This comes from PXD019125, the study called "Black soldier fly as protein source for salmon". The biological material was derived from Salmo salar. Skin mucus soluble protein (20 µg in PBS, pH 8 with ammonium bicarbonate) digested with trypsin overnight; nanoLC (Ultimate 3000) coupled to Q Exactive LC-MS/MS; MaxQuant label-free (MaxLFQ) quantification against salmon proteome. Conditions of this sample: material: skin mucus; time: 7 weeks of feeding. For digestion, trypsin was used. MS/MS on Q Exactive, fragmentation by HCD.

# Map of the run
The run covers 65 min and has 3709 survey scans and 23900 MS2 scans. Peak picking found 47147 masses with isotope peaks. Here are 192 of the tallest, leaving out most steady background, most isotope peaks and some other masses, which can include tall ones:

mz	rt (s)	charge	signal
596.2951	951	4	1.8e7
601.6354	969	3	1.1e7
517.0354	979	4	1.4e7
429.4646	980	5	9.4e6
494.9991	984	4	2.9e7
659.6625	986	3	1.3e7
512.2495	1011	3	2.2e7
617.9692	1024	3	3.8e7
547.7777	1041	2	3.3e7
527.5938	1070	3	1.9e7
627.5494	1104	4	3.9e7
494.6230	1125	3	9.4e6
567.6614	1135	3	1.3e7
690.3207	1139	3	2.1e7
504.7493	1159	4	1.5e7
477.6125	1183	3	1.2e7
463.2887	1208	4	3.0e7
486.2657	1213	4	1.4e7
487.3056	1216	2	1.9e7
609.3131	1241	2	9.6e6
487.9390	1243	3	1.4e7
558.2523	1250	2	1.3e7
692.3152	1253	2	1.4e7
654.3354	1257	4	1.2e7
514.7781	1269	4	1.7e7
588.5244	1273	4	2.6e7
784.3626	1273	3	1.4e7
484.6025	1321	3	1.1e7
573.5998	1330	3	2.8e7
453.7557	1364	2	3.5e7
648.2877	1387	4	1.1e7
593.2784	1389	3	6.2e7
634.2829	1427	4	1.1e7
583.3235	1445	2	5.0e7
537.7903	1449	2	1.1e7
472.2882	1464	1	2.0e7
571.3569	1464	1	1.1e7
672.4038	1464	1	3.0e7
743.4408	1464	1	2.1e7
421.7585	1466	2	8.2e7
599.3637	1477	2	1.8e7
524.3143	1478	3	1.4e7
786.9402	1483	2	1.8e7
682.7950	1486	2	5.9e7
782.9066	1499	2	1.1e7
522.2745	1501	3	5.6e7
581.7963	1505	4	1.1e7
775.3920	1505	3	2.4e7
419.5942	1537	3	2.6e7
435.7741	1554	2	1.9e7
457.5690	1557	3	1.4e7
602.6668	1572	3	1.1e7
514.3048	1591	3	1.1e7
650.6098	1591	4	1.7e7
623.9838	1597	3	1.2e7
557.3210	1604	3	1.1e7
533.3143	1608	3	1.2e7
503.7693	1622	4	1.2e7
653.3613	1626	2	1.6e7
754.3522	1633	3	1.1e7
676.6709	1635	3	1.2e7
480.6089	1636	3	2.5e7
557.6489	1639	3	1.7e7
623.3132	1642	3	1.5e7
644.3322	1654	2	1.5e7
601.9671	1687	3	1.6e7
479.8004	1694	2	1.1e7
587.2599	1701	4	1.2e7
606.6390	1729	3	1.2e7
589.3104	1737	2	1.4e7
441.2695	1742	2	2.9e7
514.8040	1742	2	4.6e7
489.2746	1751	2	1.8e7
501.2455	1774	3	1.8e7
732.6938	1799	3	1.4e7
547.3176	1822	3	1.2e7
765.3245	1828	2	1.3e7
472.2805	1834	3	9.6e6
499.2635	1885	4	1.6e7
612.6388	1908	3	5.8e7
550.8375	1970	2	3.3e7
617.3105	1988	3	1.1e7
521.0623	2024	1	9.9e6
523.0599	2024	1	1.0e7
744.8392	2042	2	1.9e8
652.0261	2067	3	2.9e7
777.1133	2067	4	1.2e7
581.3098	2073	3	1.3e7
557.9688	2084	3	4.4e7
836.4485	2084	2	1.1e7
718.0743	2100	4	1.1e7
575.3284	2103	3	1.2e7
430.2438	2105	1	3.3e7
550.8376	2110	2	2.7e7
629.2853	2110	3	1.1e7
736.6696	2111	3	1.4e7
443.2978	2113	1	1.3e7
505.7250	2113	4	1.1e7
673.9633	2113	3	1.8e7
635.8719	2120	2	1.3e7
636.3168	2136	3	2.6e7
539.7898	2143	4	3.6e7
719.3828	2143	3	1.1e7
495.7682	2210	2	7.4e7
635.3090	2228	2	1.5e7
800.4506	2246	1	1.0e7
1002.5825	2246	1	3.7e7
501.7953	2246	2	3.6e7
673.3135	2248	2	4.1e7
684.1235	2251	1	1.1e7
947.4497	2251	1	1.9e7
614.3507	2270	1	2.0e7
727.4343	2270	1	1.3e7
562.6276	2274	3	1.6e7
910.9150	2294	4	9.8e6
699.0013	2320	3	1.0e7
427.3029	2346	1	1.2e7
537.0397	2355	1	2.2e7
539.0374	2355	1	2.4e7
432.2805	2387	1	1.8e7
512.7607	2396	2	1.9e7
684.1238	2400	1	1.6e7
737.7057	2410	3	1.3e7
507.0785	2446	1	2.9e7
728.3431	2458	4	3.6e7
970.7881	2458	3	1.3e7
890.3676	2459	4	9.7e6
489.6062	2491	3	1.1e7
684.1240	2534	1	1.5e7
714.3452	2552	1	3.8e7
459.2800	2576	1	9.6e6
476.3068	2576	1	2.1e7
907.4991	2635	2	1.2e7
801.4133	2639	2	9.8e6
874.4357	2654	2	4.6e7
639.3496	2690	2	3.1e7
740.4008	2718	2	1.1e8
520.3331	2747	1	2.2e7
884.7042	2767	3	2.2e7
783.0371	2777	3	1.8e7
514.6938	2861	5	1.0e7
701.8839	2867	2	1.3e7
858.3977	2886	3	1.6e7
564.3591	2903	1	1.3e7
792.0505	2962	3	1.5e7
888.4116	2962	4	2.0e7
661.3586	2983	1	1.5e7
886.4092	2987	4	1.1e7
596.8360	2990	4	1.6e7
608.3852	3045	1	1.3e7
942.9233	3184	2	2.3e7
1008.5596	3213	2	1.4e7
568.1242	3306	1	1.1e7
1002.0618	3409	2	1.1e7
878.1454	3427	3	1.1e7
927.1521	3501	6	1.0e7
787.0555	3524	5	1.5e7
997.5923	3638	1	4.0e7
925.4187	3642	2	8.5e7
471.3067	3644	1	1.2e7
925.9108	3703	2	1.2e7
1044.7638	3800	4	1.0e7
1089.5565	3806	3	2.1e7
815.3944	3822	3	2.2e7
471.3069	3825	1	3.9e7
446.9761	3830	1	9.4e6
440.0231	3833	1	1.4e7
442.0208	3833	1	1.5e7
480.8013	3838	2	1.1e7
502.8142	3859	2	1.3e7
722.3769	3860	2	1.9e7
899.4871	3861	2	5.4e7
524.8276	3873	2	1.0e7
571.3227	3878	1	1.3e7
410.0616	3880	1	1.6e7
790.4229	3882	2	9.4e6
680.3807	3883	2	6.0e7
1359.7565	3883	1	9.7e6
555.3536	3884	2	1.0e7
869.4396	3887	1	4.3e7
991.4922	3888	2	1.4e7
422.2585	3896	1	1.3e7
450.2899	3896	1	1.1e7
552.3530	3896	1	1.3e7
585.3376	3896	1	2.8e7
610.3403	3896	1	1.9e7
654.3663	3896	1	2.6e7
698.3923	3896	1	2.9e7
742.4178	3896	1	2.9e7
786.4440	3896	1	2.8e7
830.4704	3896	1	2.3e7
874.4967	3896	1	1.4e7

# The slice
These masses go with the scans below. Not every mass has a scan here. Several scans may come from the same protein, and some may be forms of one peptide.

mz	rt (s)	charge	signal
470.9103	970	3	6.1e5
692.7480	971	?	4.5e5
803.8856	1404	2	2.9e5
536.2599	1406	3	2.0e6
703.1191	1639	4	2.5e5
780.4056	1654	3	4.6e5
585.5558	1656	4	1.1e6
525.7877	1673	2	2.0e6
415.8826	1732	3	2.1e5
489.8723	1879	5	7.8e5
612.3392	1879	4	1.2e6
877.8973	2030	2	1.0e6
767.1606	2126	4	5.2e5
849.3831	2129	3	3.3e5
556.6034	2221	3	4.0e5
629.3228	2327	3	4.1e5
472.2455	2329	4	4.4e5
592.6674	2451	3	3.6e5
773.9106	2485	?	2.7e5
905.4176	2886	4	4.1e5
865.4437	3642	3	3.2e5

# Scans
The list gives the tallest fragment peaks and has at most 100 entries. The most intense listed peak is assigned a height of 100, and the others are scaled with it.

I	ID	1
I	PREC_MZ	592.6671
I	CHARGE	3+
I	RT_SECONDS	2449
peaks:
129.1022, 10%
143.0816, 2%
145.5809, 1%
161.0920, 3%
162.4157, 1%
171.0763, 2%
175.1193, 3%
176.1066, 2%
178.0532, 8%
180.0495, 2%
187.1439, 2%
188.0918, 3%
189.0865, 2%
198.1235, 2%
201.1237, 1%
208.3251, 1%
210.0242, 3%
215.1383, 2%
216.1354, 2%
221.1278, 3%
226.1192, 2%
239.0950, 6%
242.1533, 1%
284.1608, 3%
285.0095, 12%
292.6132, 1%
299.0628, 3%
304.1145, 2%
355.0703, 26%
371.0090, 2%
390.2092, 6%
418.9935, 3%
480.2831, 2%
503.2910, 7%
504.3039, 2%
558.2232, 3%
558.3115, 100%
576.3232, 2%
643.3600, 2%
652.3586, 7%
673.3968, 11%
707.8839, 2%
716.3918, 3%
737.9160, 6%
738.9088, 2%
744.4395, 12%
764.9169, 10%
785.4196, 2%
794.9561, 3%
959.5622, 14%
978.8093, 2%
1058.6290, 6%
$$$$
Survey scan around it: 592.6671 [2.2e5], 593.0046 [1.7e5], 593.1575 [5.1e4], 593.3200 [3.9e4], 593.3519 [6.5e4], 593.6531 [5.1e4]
What each peak is: 175.1193 [y1], 390.2092 [y4], 503.2910 [y5], 673.3968 [y7], 744.4395 [y8], 959.5622 [y10], 480.2831 [y10++], 1058.6290 [y11], 737.9160 [y15++], 189.0865 [b2], 171.0763 [b2-H2O], 284.1608 [b3-H2O], 161.0920 [a2], 304.1145 [internal TDS]
Plausible peptides:
1) STLTDSLVSKAGIIAGSR (confidence 99%)

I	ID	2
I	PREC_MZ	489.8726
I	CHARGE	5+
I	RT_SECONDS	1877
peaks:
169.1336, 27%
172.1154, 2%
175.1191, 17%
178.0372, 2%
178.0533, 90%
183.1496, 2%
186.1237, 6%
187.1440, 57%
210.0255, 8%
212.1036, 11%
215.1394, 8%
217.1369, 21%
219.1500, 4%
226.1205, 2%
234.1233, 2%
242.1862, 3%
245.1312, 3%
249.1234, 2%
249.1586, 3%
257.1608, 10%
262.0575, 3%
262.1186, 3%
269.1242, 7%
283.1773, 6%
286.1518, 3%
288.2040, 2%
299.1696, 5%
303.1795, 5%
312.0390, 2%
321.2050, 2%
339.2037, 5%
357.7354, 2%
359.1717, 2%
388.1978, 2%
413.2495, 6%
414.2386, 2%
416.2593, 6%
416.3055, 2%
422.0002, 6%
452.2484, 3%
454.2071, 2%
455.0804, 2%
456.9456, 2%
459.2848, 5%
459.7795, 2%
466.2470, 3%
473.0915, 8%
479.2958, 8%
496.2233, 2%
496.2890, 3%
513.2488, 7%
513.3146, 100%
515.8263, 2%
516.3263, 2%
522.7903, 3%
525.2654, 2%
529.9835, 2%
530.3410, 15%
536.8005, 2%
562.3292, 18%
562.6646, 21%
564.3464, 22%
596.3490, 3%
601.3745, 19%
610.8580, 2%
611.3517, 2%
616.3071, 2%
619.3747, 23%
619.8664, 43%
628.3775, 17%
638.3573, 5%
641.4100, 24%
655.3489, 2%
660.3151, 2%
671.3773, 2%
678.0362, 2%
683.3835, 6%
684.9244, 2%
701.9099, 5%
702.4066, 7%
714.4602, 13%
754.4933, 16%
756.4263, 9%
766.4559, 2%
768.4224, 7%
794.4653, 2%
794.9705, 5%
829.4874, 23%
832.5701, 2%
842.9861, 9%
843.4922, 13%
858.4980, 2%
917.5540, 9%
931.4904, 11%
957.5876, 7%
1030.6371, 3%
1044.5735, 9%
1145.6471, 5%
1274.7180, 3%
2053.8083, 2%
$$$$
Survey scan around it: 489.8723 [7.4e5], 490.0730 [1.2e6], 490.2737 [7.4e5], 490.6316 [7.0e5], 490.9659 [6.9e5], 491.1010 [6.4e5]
What each peak is: 175.1191 [y1], 303.1795 [y2], 416.2593 [y3], 513.3146 [y4], 257.1608 [y4++], 641.4100 [y5], 321.2050 [y5++], 754.4933 [y6], 917.5540 [y7], 459.2848 [y7++], 1030.6371 [y8], 515.8263 [y8++], 1145.6471 [y9], 1274.7180 [y10], 701.9099 [y11++], 794.4653 [y13++], 529.9835 [y13+++], 842.9861 [y14++], 562.3292 [y14+++], 245.1312 [b2], 513.2488 [b5], 660.3151 [b6], 286.1518 [y2-NH3], 496.2890 [y4-NH3], 496.2233 [b5-NH3], 217.1369 [a2], 269.1242 [internal GPN], 283.1773 [internal PGK], 339.2037 [internal PIQ], 359.1717 [internal PNF], 516.3263 [y8++ iso1], 562.6646 [y14+++ iso1], 702.4066 [y11++ iso1], 843.4922 [y14++ iso1]
Plausible peptides:
1) IMGPNFTPGKKEDLYIKPIQR (confidence 50%)
2) IMGPNFTPGKKEDLYLKPIQR (confidence 50%)
Leucine and isoleucine cannot be told apart here.

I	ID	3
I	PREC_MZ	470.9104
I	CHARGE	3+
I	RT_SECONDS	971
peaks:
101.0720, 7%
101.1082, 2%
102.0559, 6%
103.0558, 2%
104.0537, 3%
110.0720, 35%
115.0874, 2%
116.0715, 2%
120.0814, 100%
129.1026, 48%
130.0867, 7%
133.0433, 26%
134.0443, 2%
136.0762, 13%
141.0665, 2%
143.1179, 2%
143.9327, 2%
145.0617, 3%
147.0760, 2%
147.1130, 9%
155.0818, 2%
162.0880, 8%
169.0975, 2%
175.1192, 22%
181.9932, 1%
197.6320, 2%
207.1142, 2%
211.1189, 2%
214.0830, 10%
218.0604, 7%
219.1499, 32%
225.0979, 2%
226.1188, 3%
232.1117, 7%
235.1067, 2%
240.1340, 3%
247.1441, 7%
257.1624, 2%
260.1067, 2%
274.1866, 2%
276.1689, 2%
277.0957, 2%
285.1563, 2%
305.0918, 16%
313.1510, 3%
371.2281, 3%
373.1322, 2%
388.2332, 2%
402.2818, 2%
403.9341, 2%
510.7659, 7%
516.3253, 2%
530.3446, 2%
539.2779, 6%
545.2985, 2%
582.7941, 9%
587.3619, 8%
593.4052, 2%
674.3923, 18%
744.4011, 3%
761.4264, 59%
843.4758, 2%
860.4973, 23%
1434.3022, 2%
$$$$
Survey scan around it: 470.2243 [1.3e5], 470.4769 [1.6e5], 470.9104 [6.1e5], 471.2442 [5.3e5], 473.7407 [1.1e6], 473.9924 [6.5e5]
What each peak is: 175.1192 [y1], 274.1866 [y2], 402.2818 [y3], 530.3446 [y4], 587.3619 [y5], 674.3923 [y6], 761.4264 [y7], 860.4973 [y8], 510.7659 [y9++], 539.2779 [y10++], 582.7941 [y11++], 247.1441 [b2], 257.1624 [y2-NH3], 744.4011 [y7-NH3], 843.4758 [y8-NH3], 219.1499 [a2], 145.0617 [internal SG], 207.1142 [internal FS-CO], 218.0604 [internal GC(cam)], 232.1117 [internal C(cam)V-CO], 235.1067 [internal FS], 260.1067 [internal C(cam)V], 305.0918 [internal SGC(cam)], 101.0720 [imm. Q], 101.1082 [imm. K], 120.0814 [imm. F], 133.0433 [imm. C(cam)]
Plausible peptides:
1) VFSGC(cam)VSSGQKVR (confidence 99%)

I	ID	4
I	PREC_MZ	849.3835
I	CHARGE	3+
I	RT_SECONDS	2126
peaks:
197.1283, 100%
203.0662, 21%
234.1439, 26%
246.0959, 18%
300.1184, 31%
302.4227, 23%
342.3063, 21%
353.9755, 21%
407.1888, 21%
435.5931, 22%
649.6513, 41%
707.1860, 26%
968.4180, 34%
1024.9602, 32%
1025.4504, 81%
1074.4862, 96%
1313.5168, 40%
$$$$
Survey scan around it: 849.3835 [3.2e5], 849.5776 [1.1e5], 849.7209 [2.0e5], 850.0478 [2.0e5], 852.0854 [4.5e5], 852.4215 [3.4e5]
What each peak is: 234.1439 [y2], 968.4180 [y8], 1313.5168 [y11], 1024.9602 [y17++], 1074.4862 [y18++], 203.0662 [b2], 300.1184 [b3], 197.1283 [internal PV]
Plausible peptides:
1) SDPVVSYRETVSEESDQMC(cam)LSK (confidence 90%)

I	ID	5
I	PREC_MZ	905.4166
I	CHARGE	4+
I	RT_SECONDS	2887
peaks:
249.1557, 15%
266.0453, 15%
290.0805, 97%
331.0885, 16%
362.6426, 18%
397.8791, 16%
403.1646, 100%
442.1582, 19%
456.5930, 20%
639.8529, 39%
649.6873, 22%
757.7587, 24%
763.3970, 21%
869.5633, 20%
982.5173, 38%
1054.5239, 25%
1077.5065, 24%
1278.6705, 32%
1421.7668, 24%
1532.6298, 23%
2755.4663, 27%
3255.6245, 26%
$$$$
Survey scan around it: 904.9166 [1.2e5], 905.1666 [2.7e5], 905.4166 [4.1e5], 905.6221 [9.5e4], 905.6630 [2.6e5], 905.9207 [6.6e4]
What each peak is: 982.5173 [y8], 639.8529 [y11++], 290.0805 [b2], 403.1646 [b3]
Plausible peptides:
1) C(cam)ELLYEGPGDDEAAMGIKNC(cam)DPKAPLMMYISK picked at isotope +2 (confidence 40%)
2) C(cam)ELLYEGPGDDEAAMGIKN(deam)C(cam)DPKAPLMMYISK picked at isotope +1 (confidence 15%)
The 1 Da shift has two readings: isotope or deamidation.

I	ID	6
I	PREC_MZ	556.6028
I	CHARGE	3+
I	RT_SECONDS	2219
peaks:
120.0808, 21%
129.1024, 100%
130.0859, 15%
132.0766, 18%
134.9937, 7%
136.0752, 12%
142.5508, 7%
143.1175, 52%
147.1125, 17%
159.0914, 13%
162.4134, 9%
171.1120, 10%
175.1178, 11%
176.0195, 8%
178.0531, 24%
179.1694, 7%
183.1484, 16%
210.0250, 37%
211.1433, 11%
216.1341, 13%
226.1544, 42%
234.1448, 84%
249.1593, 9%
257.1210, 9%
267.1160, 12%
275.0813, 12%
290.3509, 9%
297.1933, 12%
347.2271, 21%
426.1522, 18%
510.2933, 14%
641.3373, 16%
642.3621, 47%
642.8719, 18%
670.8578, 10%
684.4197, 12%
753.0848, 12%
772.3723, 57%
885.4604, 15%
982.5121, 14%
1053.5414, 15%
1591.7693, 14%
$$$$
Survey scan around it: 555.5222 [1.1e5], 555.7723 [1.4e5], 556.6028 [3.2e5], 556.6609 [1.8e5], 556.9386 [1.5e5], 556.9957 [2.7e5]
What each peak is: 147.1125 [y1], 234.1448 [y2], 347.2271 [y3], 510.2933 [y4], 641.3373 [y5], 772.3723 [y6], 885.4604 [y7], 982.5121 [y8], 1053.5414 [y9], 275.0813 [b2], 129.1024 [y1-H2O], 130.0859 [y1-NH3], 216.1341 [y2-H2O], 297.1933 [internal PKA], 426.1522 [internal MMY], 136.0752 [imm. Y]
Plausible peptides:
1) NC(cam)DPKAPLMMYISK (confidence 99%)

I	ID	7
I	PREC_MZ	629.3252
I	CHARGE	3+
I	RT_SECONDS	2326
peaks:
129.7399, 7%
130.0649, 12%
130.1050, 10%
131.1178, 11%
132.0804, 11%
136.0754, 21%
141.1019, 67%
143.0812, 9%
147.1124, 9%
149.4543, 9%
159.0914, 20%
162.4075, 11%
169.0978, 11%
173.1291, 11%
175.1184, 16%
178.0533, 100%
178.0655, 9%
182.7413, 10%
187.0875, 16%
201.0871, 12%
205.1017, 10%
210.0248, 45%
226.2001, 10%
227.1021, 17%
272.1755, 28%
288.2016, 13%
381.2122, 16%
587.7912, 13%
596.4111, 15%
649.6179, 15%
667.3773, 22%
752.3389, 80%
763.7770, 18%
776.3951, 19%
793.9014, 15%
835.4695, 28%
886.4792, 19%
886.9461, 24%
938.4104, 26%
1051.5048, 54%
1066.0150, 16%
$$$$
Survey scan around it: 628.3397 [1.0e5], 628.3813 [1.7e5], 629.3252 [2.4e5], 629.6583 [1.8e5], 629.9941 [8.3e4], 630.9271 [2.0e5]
What each peak is: 147.1124 [y1], 381.2122 [y3], 667.3773 [y6], 835.4695 [y8], 793.9014 [y14++], 886.9461 [y15++], 1051.5048 [b8], 272.1755 [a2], 159.0914 [imm. W]
Plausible peptides:
1) LWGERFFDPATGKFSK (confidence 90%)

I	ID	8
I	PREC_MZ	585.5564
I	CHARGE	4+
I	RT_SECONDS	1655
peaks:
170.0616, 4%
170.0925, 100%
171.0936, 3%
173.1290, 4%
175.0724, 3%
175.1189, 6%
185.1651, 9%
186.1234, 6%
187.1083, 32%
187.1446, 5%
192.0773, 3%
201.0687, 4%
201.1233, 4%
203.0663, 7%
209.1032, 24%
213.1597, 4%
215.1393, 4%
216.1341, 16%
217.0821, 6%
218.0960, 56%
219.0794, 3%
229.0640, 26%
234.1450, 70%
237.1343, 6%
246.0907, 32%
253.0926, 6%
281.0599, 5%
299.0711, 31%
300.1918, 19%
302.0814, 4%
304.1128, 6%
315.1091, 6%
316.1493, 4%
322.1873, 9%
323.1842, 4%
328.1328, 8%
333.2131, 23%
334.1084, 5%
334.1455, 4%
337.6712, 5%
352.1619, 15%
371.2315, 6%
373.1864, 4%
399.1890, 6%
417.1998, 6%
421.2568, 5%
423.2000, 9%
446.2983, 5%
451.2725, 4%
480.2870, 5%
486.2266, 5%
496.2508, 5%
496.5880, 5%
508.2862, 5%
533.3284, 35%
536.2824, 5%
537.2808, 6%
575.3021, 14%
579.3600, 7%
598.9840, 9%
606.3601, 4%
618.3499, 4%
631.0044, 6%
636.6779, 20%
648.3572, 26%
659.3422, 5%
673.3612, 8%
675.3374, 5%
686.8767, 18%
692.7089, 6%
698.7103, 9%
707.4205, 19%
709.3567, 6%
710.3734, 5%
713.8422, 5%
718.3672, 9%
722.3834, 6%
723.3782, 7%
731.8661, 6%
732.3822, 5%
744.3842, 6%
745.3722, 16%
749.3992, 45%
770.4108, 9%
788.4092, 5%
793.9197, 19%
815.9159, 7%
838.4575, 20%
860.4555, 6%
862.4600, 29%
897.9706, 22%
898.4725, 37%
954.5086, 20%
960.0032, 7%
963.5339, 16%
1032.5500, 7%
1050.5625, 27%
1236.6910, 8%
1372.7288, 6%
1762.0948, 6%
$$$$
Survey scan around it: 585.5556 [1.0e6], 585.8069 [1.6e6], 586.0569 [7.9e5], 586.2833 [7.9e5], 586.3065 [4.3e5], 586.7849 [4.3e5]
What each peak is: 234.1450 [y2], 333.2131 [y3], 446.2983 [y4], 533.3284 [y5], 648.3572 [y6], 749.3992 [y7], 963.5339 [y9], 1050.5625 [y10], 618.3499 [y12++], 1372.7288 [y13], 686.8767 [y13++], 744.3842 [y14++], 496.5880 [y14+++], 793.9197 [y15++], 862.4600 [y16++], 575.3021 [y16+++], 897.9706 [y17++], 598.9840 [y17+++], 954.5086 [y18++], 636.6779 [y18+++], 698.7103 [y20+++], 246.0907 [b2], 216.1341 [y2-H2O], 215.1393 [y4-NH3++], 732.3822 [y7-NH3], 1032.5500 [y10-H2O], 229.0640 [b2-NH3], 315.1091 [b3-H2O], 218.0960 [a2], 173.1290 [internal SL-CO], 175.0724 [internal DS-CO], 185.1651 [internal VI-CO], 186.1234 [internal GK], 187.1083 [internal SV], 201.0687 [internal MS-H2O], 201.1233 [internal SL], 203.0663 [internal DS], 209.1032 [internal AH], 213.1597 [internal VI], 217.0821 [internal TD], 219.0794 [internal MS], 237.1343 [internal HV], 253.0926 [internal DH], 300.1918 [internal SVI], 304.1128 [internal TDS], 316.1493 [internal DSL], 322.1873 [internal IAH], 323.1842 [internal HGK], 352.1619 [internal HVD], 371.2315 [internal SVIA], 417.1998 [internal LTDS], 421.2568 [internal VIAH], 423.2000 [internal AHVD], 898.4725 [y17++ iso1]
Plausible peptides:
1) NMSVIAHVDHGKSTLTDSLVSK (confidence 99%)

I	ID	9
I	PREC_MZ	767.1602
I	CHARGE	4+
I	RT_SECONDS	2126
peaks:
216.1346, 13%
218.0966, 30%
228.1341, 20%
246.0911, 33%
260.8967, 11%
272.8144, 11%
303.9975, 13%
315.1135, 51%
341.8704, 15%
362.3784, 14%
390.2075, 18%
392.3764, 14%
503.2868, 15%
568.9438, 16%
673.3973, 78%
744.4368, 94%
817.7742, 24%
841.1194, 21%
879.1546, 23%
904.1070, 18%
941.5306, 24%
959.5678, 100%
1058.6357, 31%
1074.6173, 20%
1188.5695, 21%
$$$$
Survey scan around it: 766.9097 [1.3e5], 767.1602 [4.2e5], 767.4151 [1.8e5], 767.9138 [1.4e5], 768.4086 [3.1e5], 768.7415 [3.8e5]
What each peak is: 390.2075 [y4], 503.2868 [y5], 673.3973 [y7], 744.4368 [y8], 959.5678 [y10], 1058.6357 [y11], 246.0911 [b2], 315.1135 [b3-H2O], 218.0966 [a2], 216.1346 [internal KS]
Plausible peptides:
1) NMSVIAHVDHGKSTLTDSLVSKAGIIAGSR picked at isotope +1 (confidence 60%)

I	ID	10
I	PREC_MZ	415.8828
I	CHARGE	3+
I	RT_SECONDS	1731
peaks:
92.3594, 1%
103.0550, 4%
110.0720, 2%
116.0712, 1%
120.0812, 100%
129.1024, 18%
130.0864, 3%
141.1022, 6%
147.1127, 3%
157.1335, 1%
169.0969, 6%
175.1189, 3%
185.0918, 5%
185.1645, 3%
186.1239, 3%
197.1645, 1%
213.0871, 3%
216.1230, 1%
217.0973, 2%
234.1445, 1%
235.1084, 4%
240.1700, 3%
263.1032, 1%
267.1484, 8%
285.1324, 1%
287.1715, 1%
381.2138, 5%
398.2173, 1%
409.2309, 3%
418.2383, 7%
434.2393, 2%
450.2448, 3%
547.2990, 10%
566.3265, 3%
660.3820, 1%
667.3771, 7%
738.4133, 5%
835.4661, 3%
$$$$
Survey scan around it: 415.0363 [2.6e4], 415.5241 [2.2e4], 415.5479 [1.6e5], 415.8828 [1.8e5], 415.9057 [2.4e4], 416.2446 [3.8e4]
What each peak is: 147.1127 [y1], 234.1445 [y2], 381.2138 [y3], 566.3265 [y5], 667.3771 [y6], 738.4133 [y7], 835.4661 [y8], 418.2383 [y8++], 129.1024 [y1-H2O], 130.0864 [y1-NH3], 409.2309 [y8-H2O++], 267.1484 [a2], 141.1022 [internal PA-CO], 169.0969 [internal PA], 185.0918 [internal DP-CO], 186.1239 [internal GK], 213.0871 [internal DP], 217.0973 [internal FS-H2O], 235.1084 [internal FS], 263.1032 [internal FD], 287.1715 [internal TGK], 434.2393 [internal TGKF], 120.0812 [imm. F]
Plausible peptides:
1) FFDPATGKFSK picked at isotope +1 (confidence 99%)

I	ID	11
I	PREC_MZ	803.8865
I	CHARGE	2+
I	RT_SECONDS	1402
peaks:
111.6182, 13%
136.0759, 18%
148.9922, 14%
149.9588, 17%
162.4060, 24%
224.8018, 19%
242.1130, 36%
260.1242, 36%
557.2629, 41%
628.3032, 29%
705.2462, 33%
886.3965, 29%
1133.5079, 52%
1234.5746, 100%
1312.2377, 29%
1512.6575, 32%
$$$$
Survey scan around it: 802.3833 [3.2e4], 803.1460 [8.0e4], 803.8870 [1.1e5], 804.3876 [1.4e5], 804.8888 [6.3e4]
What each peak is: 557.2629 [y4], 628.3032 [y5], 1133.5079 [y9], 1234.5746 [y10], 260.1242 [b3], 242.1130 [b3-H2O]
Plausible peptides:
1) TGTITTFEQAHNMR (confidence 90%)

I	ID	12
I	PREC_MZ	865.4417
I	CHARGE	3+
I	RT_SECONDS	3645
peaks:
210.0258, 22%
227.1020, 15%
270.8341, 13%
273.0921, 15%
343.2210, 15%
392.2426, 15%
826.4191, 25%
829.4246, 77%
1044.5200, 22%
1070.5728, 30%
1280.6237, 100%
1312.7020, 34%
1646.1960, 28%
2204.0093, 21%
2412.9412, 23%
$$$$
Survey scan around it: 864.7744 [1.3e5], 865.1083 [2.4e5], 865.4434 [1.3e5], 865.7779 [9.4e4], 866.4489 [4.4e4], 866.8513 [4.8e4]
What each peak is: 826.4191 [y6], 1280.6237 [y10], 829.4246 [b7], 1070.5728 [b9], 1312.7020 [b11], 227.1020 [internal EP]
Plausible peptides:
1) MDRALLELQLEPEDLFQTFQR picked at isotope +2 (confidence 60%)

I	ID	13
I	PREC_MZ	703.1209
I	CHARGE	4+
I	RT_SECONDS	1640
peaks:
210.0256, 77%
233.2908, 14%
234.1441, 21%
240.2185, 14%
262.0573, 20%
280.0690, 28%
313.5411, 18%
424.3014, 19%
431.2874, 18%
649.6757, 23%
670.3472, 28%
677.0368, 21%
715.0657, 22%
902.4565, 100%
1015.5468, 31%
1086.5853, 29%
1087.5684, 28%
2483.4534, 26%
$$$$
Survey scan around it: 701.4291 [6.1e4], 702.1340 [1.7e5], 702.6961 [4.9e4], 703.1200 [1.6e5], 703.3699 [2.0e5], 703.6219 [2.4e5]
What each peak is: 234.1441 [y2], 902.4565 [b8], 1015.5468 [b9], 1086.5853 [b10]
Plausible peptides:
1) SNIRNMSVIAHVDHGKSTLTDSLVSK (confidence 60%)

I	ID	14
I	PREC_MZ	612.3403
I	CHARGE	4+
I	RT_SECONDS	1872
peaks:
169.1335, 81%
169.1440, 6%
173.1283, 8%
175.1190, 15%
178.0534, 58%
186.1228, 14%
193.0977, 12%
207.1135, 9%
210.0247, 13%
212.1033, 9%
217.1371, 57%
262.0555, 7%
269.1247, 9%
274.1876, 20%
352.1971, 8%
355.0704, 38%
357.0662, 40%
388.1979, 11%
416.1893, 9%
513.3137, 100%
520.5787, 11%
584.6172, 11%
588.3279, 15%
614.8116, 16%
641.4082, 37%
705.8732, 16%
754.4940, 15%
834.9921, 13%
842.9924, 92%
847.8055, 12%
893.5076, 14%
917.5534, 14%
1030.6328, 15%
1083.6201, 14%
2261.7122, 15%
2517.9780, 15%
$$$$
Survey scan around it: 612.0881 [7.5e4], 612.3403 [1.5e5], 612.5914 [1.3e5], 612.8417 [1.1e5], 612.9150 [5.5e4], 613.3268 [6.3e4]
What each peak is: 175.1190 [y1], 513.3137 [y4], 641.4082 [y5], 754.4940 [y6], 917.5534 [y7], 1030.6328 [y8], 842.9924 [y14++], 893.5076 [y15++], 217.1371 [a2], 186.1228 [internal GK], 212.1033 [internal PN], 269.1247 [internal GPN], 416.1893 [internal GPNF]
Plausible peptides:
1) IMGPNFTPGKKEDLYIKPIQR picked at isotope +1 (confidence 45%)
2) IMGPNFTPGKKEDLYLKPIQR picked at isotope +1 (confidence 45%)
Leucine and isoleucine cannot be told apart here.

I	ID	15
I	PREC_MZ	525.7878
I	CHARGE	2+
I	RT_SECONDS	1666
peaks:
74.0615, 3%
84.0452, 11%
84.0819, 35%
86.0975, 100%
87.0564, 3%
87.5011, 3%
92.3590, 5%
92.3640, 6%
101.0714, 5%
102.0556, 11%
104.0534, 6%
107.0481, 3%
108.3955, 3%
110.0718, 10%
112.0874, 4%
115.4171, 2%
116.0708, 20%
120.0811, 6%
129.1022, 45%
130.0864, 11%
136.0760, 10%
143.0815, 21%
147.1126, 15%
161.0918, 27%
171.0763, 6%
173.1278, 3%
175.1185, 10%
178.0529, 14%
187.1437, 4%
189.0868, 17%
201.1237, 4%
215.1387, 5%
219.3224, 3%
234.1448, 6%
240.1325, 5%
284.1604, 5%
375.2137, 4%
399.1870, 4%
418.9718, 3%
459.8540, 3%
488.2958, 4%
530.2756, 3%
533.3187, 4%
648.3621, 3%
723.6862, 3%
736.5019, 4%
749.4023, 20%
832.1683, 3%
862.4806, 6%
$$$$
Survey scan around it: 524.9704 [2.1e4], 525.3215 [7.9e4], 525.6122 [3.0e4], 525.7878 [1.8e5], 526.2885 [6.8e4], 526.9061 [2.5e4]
What each peak is: 147.1126 [y1], 234.1448 [y2], 749.4023 [y7], 862.4806 [y8], 189.0868 [b2], 129.1022 [y1-H2O], 130.0864 [y1-NH3], 171.0763 [b2-H2O], 284.1604 [b3-H2O], 161.0918 [a2], 173.1278 [internal SL-CO], 187.1437 [internal TL-CO], 201.1237 [internal SL], 215.1387 [internal TL], 84.0819 [imm. K-NH3], 86.0975 [imm. L/I]
Plausible peptides:
1) STLTDSLVSK (confidence 99%)

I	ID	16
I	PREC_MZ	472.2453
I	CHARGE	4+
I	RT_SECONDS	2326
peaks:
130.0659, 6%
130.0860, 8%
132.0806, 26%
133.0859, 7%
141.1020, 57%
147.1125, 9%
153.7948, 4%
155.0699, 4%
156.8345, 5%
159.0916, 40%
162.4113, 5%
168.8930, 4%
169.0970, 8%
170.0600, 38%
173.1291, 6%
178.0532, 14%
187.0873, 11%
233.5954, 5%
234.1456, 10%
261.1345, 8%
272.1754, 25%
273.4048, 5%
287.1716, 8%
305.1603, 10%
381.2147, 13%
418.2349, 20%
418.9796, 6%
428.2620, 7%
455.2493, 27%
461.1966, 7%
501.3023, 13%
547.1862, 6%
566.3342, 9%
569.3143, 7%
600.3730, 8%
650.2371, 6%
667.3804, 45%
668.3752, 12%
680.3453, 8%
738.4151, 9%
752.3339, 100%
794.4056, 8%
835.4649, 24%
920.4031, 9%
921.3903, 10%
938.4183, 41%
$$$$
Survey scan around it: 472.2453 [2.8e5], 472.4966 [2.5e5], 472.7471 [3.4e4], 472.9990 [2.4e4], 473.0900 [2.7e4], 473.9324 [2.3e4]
The same neutral mass as scan 7, in a different charge state and at about the same time. Recurring here: scan 7's y1, y3, y6 and y8.
What each peak is: 147.1125 [y1], 234.1456 [y2], 381.2147 [y3], 566.3342 [y5], 667.3804 [y6], 738.4151 [y7], 835.4649 [y8], 418.2349 [y8++], 130.0860 [y1-NH3], 272.1754 [a2], 287.1716 [internal TGK], 159.0916 [imm. W]
Plausible peptides:
1) LWGERFFDPATGKFSK (confidence 90%)

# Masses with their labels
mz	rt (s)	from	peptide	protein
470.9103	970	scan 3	VFSGC(cam)VSSGQKVR	EF2
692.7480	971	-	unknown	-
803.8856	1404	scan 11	TGTITTFEQAHNMR	EF2
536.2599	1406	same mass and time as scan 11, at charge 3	TGTITTFEQAHNMR	EF2
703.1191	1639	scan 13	SNIRNMSVIAHVDHGKSTLTDSLVSK (uncertain)	EF2, if the peptide is right
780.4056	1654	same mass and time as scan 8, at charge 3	NMSVIAHVDHGKSTLTDSLVSK	EF2
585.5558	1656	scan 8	NMSVIAHVDHGKSTLTDSLVSK	EF2
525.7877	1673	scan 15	STLTDSLVSK	EF2
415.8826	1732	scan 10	FFDPATGKFSK picked at isotope +1	EF2
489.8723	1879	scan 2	IMGPNFTPGKKEDLYIKPIQR (I or L uncertain)	EF2
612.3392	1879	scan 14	IMGPNFTPGKKEDLYIKPIQR picked at isotope +1 (I or L uncertain)	EF2
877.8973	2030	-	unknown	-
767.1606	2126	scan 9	NMSVIAHVDHGKSTLTDSLVSKAGIIAGSR picked at isotope +1 (uncertain)	EF2, if the peptide is right
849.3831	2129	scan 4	SDPVVSYRETVSEESDQMC(cam)LSK	EF2
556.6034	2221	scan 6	NC(cam)DPKAPLMMYISK	EF2
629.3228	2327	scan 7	LWGERFFDPATGKFSK	EF2
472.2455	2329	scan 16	LWGERFFDPATGKFSK	EF2
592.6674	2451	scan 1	STLTDSLVSKAGIIAGSR	EF2
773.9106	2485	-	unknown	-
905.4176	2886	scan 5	C(cam)ELLYEGPGDDEAAMGIKNC(cam)DPKAPLMMYISK picked at isotope +2 (only a guess)	EF2, if the peptide is right
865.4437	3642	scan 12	MDRALLELQLEPEDLFQTFQR picked at isotope +2 (uncertain)	EF2, if the peptide is right

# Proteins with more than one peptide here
- Scans 1, 2, 3, 4, 6, 7, 8, 10, 11, 14, 15 and 16: 10 peptides of Elongation factor 2 (EF2, B5X1W2). These scans cover residues 21-50, 260-275, 387-400, 416-449, 482-495 and 573-594 of its 858 residues. Scans 5, 9, 12 and 13 may belong here too.